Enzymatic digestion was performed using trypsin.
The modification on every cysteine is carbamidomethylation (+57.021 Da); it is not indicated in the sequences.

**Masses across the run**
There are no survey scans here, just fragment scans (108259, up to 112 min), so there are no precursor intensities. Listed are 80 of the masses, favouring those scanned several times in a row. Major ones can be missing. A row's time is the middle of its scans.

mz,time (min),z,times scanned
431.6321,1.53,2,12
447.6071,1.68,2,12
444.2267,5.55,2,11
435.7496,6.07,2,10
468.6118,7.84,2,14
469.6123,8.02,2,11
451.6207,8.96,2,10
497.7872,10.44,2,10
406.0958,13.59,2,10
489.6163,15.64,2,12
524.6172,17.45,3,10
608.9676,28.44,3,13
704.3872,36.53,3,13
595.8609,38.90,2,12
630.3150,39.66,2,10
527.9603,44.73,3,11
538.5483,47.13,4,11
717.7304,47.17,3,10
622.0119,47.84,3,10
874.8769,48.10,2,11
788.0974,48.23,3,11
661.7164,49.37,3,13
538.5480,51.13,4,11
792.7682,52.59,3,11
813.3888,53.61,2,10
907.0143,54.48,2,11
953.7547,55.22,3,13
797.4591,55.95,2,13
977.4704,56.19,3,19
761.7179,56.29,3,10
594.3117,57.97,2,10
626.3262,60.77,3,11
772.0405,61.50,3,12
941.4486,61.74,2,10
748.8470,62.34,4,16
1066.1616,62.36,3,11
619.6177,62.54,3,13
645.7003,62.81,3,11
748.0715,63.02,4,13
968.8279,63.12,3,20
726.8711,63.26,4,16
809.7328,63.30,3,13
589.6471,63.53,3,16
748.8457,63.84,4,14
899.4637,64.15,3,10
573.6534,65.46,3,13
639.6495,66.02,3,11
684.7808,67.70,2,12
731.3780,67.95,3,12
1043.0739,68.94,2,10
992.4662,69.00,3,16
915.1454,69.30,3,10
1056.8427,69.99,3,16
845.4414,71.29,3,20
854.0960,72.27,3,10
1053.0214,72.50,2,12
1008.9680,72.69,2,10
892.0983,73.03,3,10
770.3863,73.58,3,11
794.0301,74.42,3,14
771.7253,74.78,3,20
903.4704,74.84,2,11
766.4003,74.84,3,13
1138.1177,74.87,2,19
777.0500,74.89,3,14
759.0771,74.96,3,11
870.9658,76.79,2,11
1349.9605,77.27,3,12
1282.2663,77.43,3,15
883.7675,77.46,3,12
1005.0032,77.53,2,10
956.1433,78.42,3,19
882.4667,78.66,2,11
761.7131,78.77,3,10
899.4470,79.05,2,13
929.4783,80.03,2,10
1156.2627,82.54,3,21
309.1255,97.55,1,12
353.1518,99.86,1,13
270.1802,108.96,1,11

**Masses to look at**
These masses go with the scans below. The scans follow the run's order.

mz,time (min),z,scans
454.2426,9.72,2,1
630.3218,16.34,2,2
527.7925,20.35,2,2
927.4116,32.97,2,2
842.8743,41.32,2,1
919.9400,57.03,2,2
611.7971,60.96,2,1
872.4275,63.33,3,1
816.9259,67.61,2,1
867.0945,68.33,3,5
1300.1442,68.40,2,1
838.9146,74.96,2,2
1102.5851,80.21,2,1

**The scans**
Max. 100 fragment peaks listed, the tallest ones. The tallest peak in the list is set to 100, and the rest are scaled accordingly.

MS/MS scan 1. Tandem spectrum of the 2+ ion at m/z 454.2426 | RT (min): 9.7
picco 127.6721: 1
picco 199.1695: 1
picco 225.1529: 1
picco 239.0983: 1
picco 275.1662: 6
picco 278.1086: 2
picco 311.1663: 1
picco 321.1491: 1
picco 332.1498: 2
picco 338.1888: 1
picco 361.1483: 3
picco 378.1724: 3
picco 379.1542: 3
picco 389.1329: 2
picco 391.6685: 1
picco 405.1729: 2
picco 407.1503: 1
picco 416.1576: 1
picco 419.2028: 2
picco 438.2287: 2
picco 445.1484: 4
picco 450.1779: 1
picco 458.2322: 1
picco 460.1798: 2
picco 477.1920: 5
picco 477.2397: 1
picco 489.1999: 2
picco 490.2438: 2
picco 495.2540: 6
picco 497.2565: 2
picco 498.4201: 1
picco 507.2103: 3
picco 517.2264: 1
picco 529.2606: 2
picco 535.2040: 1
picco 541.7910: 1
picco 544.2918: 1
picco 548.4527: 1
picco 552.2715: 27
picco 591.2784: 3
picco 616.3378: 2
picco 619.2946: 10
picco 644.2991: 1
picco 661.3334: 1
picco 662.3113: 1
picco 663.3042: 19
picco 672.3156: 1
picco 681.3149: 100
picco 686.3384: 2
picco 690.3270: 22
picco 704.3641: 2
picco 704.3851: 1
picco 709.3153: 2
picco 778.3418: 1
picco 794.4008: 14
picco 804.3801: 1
Matched peaks: -
Peptide call: no reliable match

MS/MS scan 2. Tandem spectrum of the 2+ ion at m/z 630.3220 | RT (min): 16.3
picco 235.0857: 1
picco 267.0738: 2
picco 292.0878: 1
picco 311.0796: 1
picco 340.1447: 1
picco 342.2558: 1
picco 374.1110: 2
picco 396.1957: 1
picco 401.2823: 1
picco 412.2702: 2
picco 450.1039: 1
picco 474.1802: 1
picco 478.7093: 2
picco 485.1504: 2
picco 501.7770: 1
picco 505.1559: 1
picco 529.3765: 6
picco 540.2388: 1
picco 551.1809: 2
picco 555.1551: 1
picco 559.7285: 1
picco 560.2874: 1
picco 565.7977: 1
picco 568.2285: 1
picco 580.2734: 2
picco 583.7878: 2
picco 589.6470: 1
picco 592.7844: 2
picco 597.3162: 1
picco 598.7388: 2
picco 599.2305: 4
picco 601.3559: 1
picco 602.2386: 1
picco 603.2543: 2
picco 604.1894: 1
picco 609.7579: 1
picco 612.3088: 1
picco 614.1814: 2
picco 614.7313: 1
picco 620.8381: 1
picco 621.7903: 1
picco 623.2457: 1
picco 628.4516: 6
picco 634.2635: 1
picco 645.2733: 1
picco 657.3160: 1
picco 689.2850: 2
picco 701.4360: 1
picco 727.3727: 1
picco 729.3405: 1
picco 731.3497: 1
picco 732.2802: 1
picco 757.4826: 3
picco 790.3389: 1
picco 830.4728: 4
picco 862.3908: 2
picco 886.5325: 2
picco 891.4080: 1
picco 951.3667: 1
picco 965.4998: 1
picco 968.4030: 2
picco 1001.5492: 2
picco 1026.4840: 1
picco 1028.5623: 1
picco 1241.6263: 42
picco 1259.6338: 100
Matched peaks: b3 = 374.1110; y3 = 401.2823; b4-H2O = 485.1504; y4 = 529.3765; y9 2+ = 565.7977; b5-H2O = 614.1814; y6 = 757.4826; y7 = 886.5325; y8 = 1001.5492; prec = 1259.6338
Peptide call: EEDEEVKIIR, 0.90

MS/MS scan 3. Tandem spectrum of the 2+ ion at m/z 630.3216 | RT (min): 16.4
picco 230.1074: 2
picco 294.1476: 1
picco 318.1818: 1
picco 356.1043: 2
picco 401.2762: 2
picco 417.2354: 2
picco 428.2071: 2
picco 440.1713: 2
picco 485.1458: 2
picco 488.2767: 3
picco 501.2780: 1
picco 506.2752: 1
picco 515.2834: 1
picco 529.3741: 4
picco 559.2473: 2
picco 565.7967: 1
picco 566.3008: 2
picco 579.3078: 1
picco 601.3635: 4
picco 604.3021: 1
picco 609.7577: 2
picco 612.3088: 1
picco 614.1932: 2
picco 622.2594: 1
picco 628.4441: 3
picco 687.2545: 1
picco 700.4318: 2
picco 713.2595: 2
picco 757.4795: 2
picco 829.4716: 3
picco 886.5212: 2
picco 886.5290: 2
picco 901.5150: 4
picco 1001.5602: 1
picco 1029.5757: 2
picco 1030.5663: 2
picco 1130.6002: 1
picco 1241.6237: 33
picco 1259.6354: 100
Same precursor as scan 2 and at about the same time. Recurring here: scan 2's y3, y4, y6, y7, y8 and y9 2+.
Matched peaks: b3-H2O = 356.1043; y3 = 401.2762; b4-H2O = 485.1458; y8 2+ = 501.2780; y4 = 529.3741; y9 2+ = 565.7967; b5-H2O = 614.1932; y5 = 628.4441; b6-H2O = 713.2595; y6 = 757.4795; y7 = 886.5290; y8 = 1001.5602; y9 = 1130.6002; prec = 1259.6354
Peptide call: EEDEEVKIIR, 0.90

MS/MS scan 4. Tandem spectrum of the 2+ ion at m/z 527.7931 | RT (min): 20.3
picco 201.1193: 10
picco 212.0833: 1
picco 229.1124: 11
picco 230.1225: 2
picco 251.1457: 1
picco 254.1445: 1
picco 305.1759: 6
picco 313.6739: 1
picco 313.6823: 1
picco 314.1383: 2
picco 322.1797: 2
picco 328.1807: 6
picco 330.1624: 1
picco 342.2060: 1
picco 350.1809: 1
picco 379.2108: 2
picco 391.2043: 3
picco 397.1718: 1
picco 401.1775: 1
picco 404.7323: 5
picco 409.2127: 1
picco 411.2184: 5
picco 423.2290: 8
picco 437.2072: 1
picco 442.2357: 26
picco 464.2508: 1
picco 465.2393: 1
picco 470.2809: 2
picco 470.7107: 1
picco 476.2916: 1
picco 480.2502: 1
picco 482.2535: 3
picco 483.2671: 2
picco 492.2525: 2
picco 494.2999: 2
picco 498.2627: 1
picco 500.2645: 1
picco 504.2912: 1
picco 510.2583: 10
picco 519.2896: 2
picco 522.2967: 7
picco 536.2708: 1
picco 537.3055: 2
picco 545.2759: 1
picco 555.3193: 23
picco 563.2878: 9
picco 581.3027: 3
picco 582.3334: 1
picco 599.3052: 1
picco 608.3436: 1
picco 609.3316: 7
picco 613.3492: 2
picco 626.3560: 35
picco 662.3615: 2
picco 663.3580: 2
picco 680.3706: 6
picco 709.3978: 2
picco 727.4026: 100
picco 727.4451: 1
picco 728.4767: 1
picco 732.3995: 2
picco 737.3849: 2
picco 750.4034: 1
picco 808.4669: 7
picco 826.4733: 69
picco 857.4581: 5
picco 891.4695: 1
Matched peaks: a2 = 201.1193; b2 = 229.1124; int(LH) = 251.1457; y3 = 305.1759; y6 2+ = 313.6823; b3 = 328.1807; y8-H2O 2+ = 404.7323; int(ALHS) = 409.2127; b4-H2O = 411.2184; int(TALH) = 423.2290; y4 = 442.2357; y9 2+ = 470.2809; b5-H2O = 482.2535; b5 = 500.2645; y5-H2O = 537.3055; y5 = 555.3193; y6-H2O = 608.3436; y6-NH3 = 609.3316; b6 = 613.3492; y6 = 626.3560; y7-H2O = 709.3978; y7 = 727.4026; b7-H2O = 732.3995; b7 = 750.4034; y8-H2O = 808.4669; y8 = 826.4733
Peptide call: DIVTALHSAK, 0.99

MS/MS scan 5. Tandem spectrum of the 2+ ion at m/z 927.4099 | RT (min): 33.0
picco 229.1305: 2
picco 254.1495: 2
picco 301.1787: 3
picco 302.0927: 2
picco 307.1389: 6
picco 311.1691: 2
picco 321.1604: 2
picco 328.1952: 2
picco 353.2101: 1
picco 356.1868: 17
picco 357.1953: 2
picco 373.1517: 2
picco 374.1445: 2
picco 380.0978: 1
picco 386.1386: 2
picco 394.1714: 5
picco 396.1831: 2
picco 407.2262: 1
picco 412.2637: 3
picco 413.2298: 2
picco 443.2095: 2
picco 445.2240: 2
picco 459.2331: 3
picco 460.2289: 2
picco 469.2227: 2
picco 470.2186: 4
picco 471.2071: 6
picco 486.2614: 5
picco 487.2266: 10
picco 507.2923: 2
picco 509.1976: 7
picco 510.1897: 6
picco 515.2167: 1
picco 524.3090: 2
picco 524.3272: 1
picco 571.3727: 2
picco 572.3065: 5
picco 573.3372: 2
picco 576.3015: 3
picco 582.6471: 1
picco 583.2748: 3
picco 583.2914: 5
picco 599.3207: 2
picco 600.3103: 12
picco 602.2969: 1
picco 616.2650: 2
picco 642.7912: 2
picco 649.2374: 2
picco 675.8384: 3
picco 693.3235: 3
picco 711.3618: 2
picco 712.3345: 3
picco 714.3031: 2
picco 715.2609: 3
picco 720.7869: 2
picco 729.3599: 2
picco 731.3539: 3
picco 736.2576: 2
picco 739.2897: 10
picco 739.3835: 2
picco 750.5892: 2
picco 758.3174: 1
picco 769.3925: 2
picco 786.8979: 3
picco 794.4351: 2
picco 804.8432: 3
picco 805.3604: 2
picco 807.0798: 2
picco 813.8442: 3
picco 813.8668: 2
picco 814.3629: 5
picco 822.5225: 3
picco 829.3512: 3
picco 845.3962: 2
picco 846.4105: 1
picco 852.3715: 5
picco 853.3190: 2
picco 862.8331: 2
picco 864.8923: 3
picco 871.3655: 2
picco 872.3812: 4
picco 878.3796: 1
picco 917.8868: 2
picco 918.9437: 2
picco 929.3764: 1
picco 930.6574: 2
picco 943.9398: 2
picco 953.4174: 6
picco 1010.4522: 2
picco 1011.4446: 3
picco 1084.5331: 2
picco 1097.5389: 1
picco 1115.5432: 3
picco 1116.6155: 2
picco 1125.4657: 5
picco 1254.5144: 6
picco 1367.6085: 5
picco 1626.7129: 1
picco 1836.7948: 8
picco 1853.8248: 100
Matched peaks: y2 = 307.1389; a3 = 328.1952; b3 = 356.1868; int(NQM) = 374.1445; y3 = 394.1714; int(TITE) = 445.2240; a4 = 459.2331; b4-H2O = 469.2227; b4 = 487.2266; y4 = 509.1976; b5-NH3 = 583.2914; b5 = 600.3103; b6-H2O = 711.3618; b6-NH3 = 712.3345; b6 = 729.3599; y6 = 739.2897; y14-H2O 2+ = 804.8432; y14 2+ = 813.8442; y7 = 852.3715; y8 = 953.4174; y9 = 1010.4522; b10-H2O = 1097.5389; b10 = 1115.5432; y10 = 1125.4657; y11 = 1254.5144; y12 = 1367.6085; y14 = 1626.7129; prec = 1853.8248
Peptide call: LNQMIEDGTITEDSCK, 0.99

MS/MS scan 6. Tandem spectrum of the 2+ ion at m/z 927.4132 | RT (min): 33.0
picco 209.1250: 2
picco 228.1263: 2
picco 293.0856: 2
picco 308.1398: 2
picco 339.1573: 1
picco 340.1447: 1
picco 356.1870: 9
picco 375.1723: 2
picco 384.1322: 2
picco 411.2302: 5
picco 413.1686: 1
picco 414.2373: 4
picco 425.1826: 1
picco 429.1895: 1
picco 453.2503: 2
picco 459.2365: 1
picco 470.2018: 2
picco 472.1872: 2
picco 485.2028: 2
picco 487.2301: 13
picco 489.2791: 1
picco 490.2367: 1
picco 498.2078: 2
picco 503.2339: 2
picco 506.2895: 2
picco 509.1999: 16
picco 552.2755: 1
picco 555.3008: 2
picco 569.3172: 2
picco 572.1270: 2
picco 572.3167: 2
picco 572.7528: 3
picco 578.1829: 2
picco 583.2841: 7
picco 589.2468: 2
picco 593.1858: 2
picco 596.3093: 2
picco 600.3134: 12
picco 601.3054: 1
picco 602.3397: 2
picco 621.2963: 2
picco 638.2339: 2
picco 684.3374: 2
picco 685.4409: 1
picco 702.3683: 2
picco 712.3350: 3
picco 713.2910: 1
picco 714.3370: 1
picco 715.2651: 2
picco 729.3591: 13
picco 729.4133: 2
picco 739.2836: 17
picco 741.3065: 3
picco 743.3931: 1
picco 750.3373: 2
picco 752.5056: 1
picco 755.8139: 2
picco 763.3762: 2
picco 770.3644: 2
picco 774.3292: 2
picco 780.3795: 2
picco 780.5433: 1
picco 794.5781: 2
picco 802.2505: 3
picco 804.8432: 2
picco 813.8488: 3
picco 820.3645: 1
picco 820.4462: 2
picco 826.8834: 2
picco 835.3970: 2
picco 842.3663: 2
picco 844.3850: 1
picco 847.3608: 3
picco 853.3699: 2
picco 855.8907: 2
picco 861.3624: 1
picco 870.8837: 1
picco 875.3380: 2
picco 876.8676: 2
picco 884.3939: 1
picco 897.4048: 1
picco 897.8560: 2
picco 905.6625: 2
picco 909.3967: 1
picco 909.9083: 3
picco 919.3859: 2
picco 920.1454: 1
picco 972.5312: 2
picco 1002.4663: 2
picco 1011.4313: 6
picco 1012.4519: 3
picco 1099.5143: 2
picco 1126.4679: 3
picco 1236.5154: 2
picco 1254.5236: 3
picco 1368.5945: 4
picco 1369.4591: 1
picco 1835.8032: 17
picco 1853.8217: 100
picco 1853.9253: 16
The same precursor as scan 5 and at about the same time. Shared peaks include scan 5's b3, b4, b5, b6, y4, y6, y11 and y14 2+.
Matched peaks: b3 = 356.1870; a4 = 459.2365; b4-NH3 = 470.2018; b4 = 487.2301; y4 = 509.1999; a5 = 572.3167; b5-NH3 = 583.2841; b5 = 600.3134; y5 = 638.2339; b6-NH3 = 712.3350; b6 = 729.3591; y6 = 739.2836; y13-NH3 2+ = 741.3065; y14-H2O 2+ = 804.8432; y14 2+ = 813.8488; b7 = 844.3850; y15 2+ = 870.8837; b8-NH3 = 884.3939; b9 = 1002.4663; y11-H2O = 1236.5154; y11 = 1254.5236; prec = 1853.8217
Peptide call: LNQMIEDGTITEDSCK, 0.99

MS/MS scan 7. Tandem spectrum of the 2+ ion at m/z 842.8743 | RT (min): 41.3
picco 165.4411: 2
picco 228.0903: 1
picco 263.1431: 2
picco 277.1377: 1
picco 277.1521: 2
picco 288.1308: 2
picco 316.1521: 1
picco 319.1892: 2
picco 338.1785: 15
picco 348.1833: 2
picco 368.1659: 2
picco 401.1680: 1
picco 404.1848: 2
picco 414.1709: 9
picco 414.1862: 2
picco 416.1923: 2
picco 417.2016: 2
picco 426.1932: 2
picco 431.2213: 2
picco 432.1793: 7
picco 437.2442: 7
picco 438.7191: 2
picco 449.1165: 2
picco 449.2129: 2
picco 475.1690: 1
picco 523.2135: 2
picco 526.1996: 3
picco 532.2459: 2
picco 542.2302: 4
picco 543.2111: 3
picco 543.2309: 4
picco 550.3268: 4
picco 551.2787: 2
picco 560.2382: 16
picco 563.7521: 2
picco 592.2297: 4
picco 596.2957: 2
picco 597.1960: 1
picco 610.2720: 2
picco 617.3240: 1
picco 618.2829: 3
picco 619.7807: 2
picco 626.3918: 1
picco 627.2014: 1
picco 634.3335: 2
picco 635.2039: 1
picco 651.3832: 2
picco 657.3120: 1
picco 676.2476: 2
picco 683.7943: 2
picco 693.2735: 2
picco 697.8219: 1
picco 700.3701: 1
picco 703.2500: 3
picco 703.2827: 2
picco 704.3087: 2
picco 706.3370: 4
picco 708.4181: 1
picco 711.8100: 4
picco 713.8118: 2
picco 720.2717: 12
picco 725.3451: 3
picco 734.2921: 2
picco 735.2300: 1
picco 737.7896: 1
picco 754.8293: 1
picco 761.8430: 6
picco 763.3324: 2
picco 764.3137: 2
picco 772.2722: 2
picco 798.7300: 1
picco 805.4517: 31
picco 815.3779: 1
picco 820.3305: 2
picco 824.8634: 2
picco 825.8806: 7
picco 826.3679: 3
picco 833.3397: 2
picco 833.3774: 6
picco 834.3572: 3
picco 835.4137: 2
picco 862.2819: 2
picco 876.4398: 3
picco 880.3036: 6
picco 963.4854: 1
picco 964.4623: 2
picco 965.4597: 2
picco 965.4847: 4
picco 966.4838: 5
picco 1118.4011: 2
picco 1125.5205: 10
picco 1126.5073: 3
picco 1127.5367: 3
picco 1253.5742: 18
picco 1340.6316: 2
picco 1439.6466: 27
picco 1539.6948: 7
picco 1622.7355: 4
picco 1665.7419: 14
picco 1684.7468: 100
Matched peaks: -
Peptide call: unidentified

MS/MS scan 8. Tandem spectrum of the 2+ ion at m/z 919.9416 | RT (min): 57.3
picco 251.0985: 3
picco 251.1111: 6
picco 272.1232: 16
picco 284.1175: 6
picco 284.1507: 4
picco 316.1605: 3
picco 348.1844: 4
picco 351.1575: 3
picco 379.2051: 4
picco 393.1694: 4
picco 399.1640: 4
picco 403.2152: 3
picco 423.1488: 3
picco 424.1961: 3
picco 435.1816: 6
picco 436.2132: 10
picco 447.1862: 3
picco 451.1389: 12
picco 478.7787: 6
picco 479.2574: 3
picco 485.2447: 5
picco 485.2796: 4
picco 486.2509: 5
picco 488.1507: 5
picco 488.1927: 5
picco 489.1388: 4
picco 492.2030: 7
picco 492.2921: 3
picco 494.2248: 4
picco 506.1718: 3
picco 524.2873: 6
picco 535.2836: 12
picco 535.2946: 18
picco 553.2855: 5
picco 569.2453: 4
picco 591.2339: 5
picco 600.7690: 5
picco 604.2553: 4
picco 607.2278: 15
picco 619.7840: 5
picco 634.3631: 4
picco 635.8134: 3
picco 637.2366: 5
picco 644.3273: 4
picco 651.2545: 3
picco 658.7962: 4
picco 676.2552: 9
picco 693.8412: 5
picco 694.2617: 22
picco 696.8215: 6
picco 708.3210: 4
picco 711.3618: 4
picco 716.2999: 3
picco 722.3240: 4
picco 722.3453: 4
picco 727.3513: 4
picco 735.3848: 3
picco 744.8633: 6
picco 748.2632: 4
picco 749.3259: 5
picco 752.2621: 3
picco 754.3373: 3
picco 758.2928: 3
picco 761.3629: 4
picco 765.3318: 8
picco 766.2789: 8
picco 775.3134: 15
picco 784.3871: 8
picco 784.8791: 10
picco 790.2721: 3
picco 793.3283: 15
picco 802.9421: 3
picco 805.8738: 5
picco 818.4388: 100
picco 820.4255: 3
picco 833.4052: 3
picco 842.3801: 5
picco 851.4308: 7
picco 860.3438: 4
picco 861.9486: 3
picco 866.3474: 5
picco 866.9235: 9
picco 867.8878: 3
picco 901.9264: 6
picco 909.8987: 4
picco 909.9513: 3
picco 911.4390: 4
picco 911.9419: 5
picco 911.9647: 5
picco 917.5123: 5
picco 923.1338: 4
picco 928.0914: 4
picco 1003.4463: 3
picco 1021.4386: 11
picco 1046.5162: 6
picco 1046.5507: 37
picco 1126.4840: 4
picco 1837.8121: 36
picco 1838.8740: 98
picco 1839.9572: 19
Matched peaks: b3 = 272.1232; y3 = 379.2051; int(YGDS) = 423.1488; b4 = 435.1816; y4 = 436.2132; b5 = 492.2030; y5 = 535.2946; b6 = 607.2278; y6 = 634.3631; b7-H2O = 676.2552; y14-H2O 2+ = 693.8412; b7 = 694.2617; a8 = 765.3318; b8-H2O = 775.3134; y15 2+ = 784.3871; b8 = 793.3283; y8 = 818.4388; prec-NH3 2+ = 911.4390; prec-NH3 2+ M+1 = 911.9419; y9 = 917.5123; b10-H2O = 1003.4463; b10 = 1021.4386; y10 = 1046.5507; prec = 1838.8740
Peptide call: GVDYGDSVEVPSVVGMTK, 0.99

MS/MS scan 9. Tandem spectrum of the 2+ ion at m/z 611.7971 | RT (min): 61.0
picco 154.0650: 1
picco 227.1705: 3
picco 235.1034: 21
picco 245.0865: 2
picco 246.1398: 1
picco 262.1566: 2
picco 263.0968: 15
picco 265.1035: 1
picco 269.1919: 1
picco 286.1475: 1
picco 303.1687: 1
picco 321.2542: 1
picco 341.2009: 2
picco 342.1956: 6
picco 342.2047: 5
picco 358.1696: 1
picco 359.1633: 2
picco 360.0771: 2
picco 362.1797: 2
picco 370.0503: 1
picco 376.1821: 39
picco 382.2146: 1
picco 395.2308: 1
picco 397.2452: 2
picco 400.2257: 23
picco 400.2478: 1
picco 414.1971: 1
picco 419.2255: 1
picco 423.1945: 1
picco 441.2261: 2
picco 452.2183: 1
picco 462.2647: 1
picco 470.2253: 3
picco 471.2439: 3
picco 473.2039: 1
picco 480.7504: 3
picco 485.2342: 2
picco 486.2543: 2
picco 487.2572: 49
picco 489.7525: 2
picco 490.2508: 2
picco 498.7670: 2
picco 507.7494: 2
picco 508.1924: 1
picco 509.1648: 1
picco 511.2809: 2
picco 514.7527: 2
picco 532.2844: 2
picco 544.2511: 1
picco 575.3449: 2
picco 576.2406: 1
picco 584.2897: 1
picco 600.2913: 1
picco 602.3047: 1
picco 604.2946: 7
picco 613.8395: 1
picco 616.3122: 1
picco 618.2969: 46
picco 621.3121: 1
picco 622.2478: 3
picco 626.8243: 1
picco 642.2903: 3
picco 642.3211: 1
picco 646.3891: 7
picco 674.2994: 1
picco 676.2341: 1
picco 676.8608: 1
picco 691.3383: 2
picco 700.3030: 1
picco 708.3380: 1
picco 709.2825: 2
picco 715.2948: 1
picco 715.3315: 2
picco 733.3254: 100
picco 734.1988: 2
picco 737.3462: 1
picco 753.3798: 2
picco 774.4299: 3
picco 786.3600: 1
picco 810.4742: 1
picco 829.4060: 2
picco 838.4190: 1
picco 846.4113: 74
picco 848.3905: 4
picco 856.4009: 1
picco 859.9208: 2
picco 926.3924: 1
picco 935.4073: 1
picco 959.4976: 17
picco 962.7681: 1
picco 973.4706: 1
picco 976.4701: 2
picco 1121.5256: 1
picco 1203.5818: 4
Matched peaks: -
Peptide call: unknown

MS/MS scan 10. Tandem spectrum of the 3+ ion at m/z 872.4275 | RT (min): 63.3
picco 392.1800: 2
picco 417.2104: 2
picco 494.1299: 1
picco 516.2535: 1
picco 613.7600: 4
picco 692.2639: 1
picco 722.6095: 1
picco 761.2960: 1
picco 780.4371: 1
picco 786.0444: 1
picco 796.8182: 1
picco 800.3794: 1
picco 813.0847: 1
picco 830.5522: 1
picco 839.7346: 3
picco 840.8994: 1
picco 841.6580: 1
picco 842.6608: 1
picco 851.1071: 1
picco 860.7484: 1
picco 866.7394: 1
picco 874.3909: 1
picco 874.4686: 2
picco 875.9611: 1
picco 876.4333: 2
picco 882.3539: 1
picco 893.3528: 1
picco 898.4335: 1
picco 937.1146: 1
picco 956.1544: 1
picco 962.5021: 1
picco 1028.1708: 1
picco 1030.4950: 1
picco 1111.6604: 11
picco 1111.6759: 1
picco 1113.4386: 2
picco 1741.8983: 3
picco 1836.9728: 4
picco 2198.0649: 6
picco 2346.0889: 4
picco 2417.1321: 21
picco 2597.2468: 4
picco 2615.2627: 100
Matched peaks: int(IYD) = 392.1800; b4 = 417.2104; b6 = 692.2639; b7-H2O = 761.2960; prec-NH3 3+ = 866.7394; b8 = 893.3528; y17 2+ = 962.5021; y10 = 1111.6759; b10 = 1113.4386; y16 = 1836.9728; y20 = 2346.0889; y21 = 2417.1321; prec = 2615.2627
Peptide call: VVAM[Oxidation]CDSNGYIYDPEGIKLDIVK, 0.90

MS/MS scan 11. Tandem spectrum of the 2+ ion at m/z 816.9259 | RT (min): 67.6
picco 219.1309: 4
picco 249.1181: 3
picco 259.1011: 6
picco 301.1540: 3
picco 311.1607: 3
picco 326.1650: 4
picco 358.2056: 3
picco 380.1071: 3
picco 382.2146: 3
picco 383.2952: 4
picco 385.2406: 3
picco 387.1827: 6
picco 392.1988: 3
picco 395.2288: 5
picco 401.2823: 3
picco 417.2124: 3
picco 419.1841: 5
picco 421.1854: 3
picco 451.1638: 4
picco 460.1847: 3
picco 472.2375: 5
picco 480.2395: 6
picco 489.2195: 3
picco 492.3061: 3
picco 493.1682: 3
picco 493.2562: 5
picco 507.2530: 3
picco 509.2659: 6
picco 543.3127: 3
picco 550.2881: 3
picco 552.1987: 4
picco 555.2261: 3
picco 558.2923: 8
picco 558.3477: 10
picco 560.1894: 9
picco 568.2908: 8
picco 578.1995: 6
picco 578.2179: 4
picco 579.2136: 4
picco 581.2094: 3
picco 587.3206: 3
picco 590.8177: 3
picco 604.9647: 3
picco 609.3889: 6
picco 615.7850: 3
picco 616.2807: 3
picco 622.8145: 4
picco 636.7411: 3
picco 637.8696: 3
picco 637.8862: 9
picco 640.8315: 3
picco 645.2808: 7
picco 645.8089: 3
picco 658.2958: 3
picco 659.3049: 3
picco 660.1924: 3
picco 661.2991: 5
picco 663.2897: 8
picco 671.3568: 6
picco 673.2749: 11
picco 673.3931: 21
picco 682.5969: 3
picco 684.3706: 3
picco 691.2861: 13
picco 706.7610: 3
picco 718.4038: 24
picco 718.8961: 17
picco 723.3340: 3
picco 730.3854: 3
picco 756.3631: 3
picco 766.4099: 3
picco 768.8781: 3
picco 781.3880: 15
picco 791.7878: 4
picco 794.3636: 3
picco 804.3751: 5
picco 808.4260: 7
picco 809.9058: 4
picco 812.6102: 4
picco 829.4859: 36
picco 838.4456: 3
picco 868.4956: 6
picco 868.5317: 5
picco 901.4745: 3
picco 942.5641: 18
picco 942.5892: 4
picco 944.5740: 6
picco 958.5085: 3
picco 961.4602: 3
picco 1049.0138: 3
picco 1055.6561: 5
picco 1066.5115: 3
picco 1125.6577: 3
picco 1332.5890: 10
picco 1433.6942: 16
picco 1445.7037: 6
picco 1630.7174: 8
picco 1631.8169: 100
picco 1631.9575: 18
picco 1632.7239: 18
Matched peaks: a2 = 249.1181; b2-H2O = 259.1011; y3 = 401.2823; b5-H2O = 560.1894; b5 = 578.2179; a6 = 663.2897; b6-H2O = 673.2749; y6 = 673.3931; b6 = 691.2861; b7 = 804.3751; prec-NH3 2+ = 808.4260; y8 = 829.4859; y9 = 942.5641; y10 = 1055.6561
Peptide call: EFDGEILGVNGTLIR, 0.90

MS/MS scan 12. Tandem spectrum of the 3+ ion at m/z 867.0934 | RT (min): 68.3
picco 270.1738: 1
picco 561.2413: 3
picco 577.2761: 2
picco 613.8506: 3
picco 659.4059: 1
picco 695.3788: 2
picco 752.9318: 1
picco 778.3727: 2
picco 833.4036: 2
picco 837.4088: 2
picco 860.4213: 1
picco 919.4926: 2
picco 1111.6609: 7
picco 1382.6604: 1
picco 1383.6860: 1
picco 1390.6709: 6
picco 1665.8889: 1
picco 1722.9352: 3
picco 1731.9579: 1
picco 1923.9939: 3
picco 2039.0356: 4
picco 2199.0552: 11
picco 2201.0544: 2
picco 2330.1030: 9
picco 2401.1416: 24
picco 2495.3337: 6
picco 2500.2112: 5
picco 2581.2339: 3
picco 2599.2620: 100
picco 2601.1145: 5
Against scan 10, the neutral mass is about 16.00 Da lighter. Shared peaks include scan 10's y10. Moved by the same mass: scan 10's y20 to 2330.1030, y21 to 2401.1416.
Matched peaks: b5 = 561.2413; y11 2+ = 613.8506; y12 2+ = 695.3788; y10 = 1111.6609; y14 = 1665.8889; y15 = 1722.9352; y17 = 1923.9939; y18 = 2039.0356; y19 = 2199.0552; y20 = 2330.1030; y21 = 2401.1416; y22 = 2500.2112; prec = 2599.2620
Peptide call: VVAMCDSNGYIYDPEGIKLDIVK, 0.99

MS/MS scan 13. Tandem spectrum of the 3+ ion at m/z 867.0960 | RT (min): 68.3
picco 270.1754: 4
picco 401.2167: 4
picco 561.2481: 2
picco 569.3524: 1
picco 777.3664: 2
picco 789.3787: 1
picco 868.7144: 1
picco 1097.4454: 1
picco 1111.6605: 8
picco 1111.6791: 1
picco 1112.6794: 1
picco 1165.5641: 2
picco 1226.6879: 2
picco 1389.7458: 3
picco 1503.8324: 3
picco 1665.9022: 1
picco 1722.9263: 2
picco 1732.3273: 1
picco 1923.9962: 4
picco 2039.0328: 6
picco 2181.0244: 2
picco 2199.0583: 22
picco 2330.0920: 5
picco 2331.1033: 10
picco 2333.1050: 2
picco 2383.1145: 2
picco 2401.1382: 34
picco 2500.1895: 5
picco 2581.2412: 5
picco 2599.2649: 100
Same precursor as scan 12 and at about the same time. Shared peaks include that scan's y14, y15, y17, y18, y19, y20, y21 and y22.
Matched peaks: b4 = 401.2167; b5 = 561.2481; y20 3+ = 777.3664; b10 = 1097.4454; y10 = 1111.6791; y10 M+1 = 1112.6794; y20 2+ = 1165.5641; y11 = 1226.6879; y12 = 1389.7458; y14 = 1665.9022; y15 = 1722.9263; y17 = 1923.9962; y18 = 2039.0328; y19-H2O = 2181.0244; y19 = 2199.0583; y20 = 2330.0920; y20 M+1 = 2331.1033; y21-H2O = 2383.1145; y21 = 2401.1382; y22 = 2500.1895; prec = 2599.2649
Peptide call: VVAMCDSNGYIYDPEGIKLDIVK, 0.99

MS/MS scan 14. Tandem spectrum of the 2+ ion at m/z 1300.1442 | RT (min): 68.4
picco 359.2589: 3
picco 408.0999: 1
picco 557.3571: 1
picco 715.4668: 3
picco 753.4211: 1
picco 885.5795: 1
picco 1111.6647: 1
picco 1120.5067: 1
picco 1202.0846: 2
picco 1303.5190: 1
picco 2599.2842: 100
Matched peaks: y3 = 359.2589; y6 = 715.4668; y8 = 885.5795; y10 = 1111.6647; prec = 2599.2842
Peptide call: VVAMCDSNGYIYDPEGIKLDIVK, 0.60

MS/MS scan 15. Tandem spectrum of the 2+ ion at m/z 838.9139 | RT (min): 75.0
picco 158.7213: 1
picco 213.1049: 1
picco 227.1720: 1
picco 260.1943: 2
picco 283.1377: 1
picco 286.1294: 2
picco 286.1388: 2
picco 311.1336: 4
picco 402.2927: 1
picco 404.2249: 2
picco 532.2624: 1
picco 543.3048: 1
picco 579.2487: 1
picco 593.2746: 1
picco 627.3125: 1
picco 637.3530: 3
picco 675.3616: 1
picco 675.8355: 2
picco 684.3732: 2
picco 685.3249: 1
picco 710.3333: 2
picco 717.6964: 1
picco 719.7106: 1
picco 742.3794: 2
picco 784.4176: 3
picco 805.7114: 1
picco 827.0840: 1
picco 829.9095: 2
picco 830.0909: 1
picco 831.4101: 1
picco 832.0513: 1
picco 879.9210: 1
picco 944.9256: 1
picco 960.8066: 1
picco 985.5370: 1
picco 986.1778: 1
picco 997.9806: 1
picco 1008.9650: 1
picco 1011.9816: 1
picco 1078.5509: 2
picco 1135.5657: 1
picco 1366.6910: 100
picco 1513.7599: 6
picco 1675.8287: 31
Matched peaks: y2 = 260.1943; a2 = 283.1377; b2 = 311.1336; b5 = 579.2487; y5 = 637.3530; y6 = 784.4176; prec-H2O 2+ = 829.9095; y13 = 1366.6910; y14 = 1513.7599
Peptide call: YFPNGGGSIFTFEIK, 0.90

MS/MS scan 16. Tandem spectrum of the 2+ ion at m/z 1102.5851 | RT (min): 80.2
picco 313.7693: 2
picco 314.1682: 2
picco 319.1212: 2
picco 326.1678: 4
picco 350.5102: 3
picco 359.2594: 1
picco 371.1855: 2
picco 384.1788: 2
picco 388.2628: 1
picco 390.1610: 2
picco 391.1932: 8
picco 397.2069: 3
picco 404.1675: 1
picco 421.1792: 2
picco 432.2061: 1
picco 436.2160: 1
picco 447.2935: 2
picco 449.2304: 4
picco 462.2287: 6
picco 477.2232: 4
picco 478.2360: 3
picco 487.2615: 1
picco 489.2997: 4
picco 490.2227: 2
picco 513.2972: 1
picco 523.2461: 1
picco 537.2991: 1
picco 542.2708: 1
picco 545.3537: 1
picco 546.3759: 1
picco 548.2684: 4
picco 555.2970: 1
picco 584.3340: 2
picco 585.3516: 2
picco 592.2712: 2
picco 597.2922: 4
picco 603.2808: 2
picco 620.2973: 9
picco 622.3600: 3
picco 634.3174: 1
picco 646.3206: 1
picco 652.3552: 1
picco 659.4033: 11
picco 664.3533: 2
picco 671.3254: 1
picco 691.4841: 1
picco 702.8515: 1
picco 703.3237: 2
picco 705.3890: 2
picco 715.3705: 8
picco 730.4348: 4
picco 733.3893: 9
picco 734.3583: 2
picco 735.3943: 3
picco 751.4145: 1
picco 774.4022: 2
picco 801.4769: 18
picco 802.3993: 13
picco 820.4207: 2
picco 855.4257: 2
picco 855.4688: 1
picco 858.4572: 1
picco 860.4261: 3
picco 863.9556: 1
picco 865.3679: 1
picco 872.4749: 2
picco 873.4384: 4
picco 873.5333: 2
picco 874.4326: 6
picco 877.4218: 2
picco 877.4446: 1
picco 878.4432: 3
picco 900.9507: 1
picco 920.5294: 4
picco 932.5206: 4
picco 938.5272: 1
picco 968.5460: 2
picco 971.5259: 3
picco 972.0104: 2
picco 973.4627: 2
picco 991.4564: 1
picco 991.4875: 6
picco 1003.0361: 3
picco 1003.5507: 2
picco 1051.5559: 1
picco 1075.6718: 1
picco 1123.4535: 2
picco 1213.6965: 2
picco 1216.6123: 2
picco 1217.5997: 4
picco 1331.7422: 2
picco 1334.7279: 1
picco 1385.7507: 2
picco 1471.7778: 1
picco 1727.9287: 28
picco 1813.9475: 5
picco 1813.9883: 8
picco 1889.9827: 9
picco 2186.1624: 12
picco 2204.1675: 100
Matched peaks: y3 = 388.2628; b3 = 391.1932; b4 = 462.2287; y4 = 489.2997; int(PIAMAA) = 555.2970; y5-NH3 = 585.3516; b6-NH3 = 603.2808; b6 = 620.2973; y6 = 659.4033; a7 = 705.3890; b7-H2O = 715.3705; y7 = 730.4348; b7 = 733.3893; y8 = 801.4769; b8-H2O = 802.3993; b8 = 820.4207; b9-NH3 = 860.4261; b9 = 877.4446; y9 = 932.5206; y20 2+ = 971.5259; b10-H2O = 973.4627; b10 = 991.4875; y10 = 1003.5507; y12 = 1213.6965; y15 = 1471.7778; y19 = 1813.9883; prec = 2204.1675
Peptide call: VYQAGTLSGNPIAMAAGLTQLK, 0.99

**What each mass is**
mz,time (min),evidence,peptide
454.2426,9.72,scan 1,unassigned
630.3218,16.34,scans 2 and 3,EEDEEVKIIR
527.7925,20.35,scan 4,DIVTALHSAK
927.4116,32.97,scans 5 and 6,LNQMIEDGTITEDSCK
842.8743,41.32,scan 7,unassigned
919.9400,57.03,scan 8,GVDYGDSVEVPSVVGMTK
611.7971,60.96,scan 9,unassigned
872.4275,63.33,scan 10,VVAM[Oxidation]CDSNGYIYDPEGIKLDIVK
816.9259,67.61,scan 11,EFDGEILGVNGTLIR
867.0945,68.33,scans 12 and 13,VVAMCDSNGYIYDPEGIKLDIVK
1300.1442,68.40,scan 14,VVAMCDSNGYIYDPEGIKLDIVK (uncertain)
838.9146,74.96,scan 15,YFPNGGGSIFTFEIK
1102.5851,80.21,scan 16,VYQAGTLSGNPIAMAAGLTQLK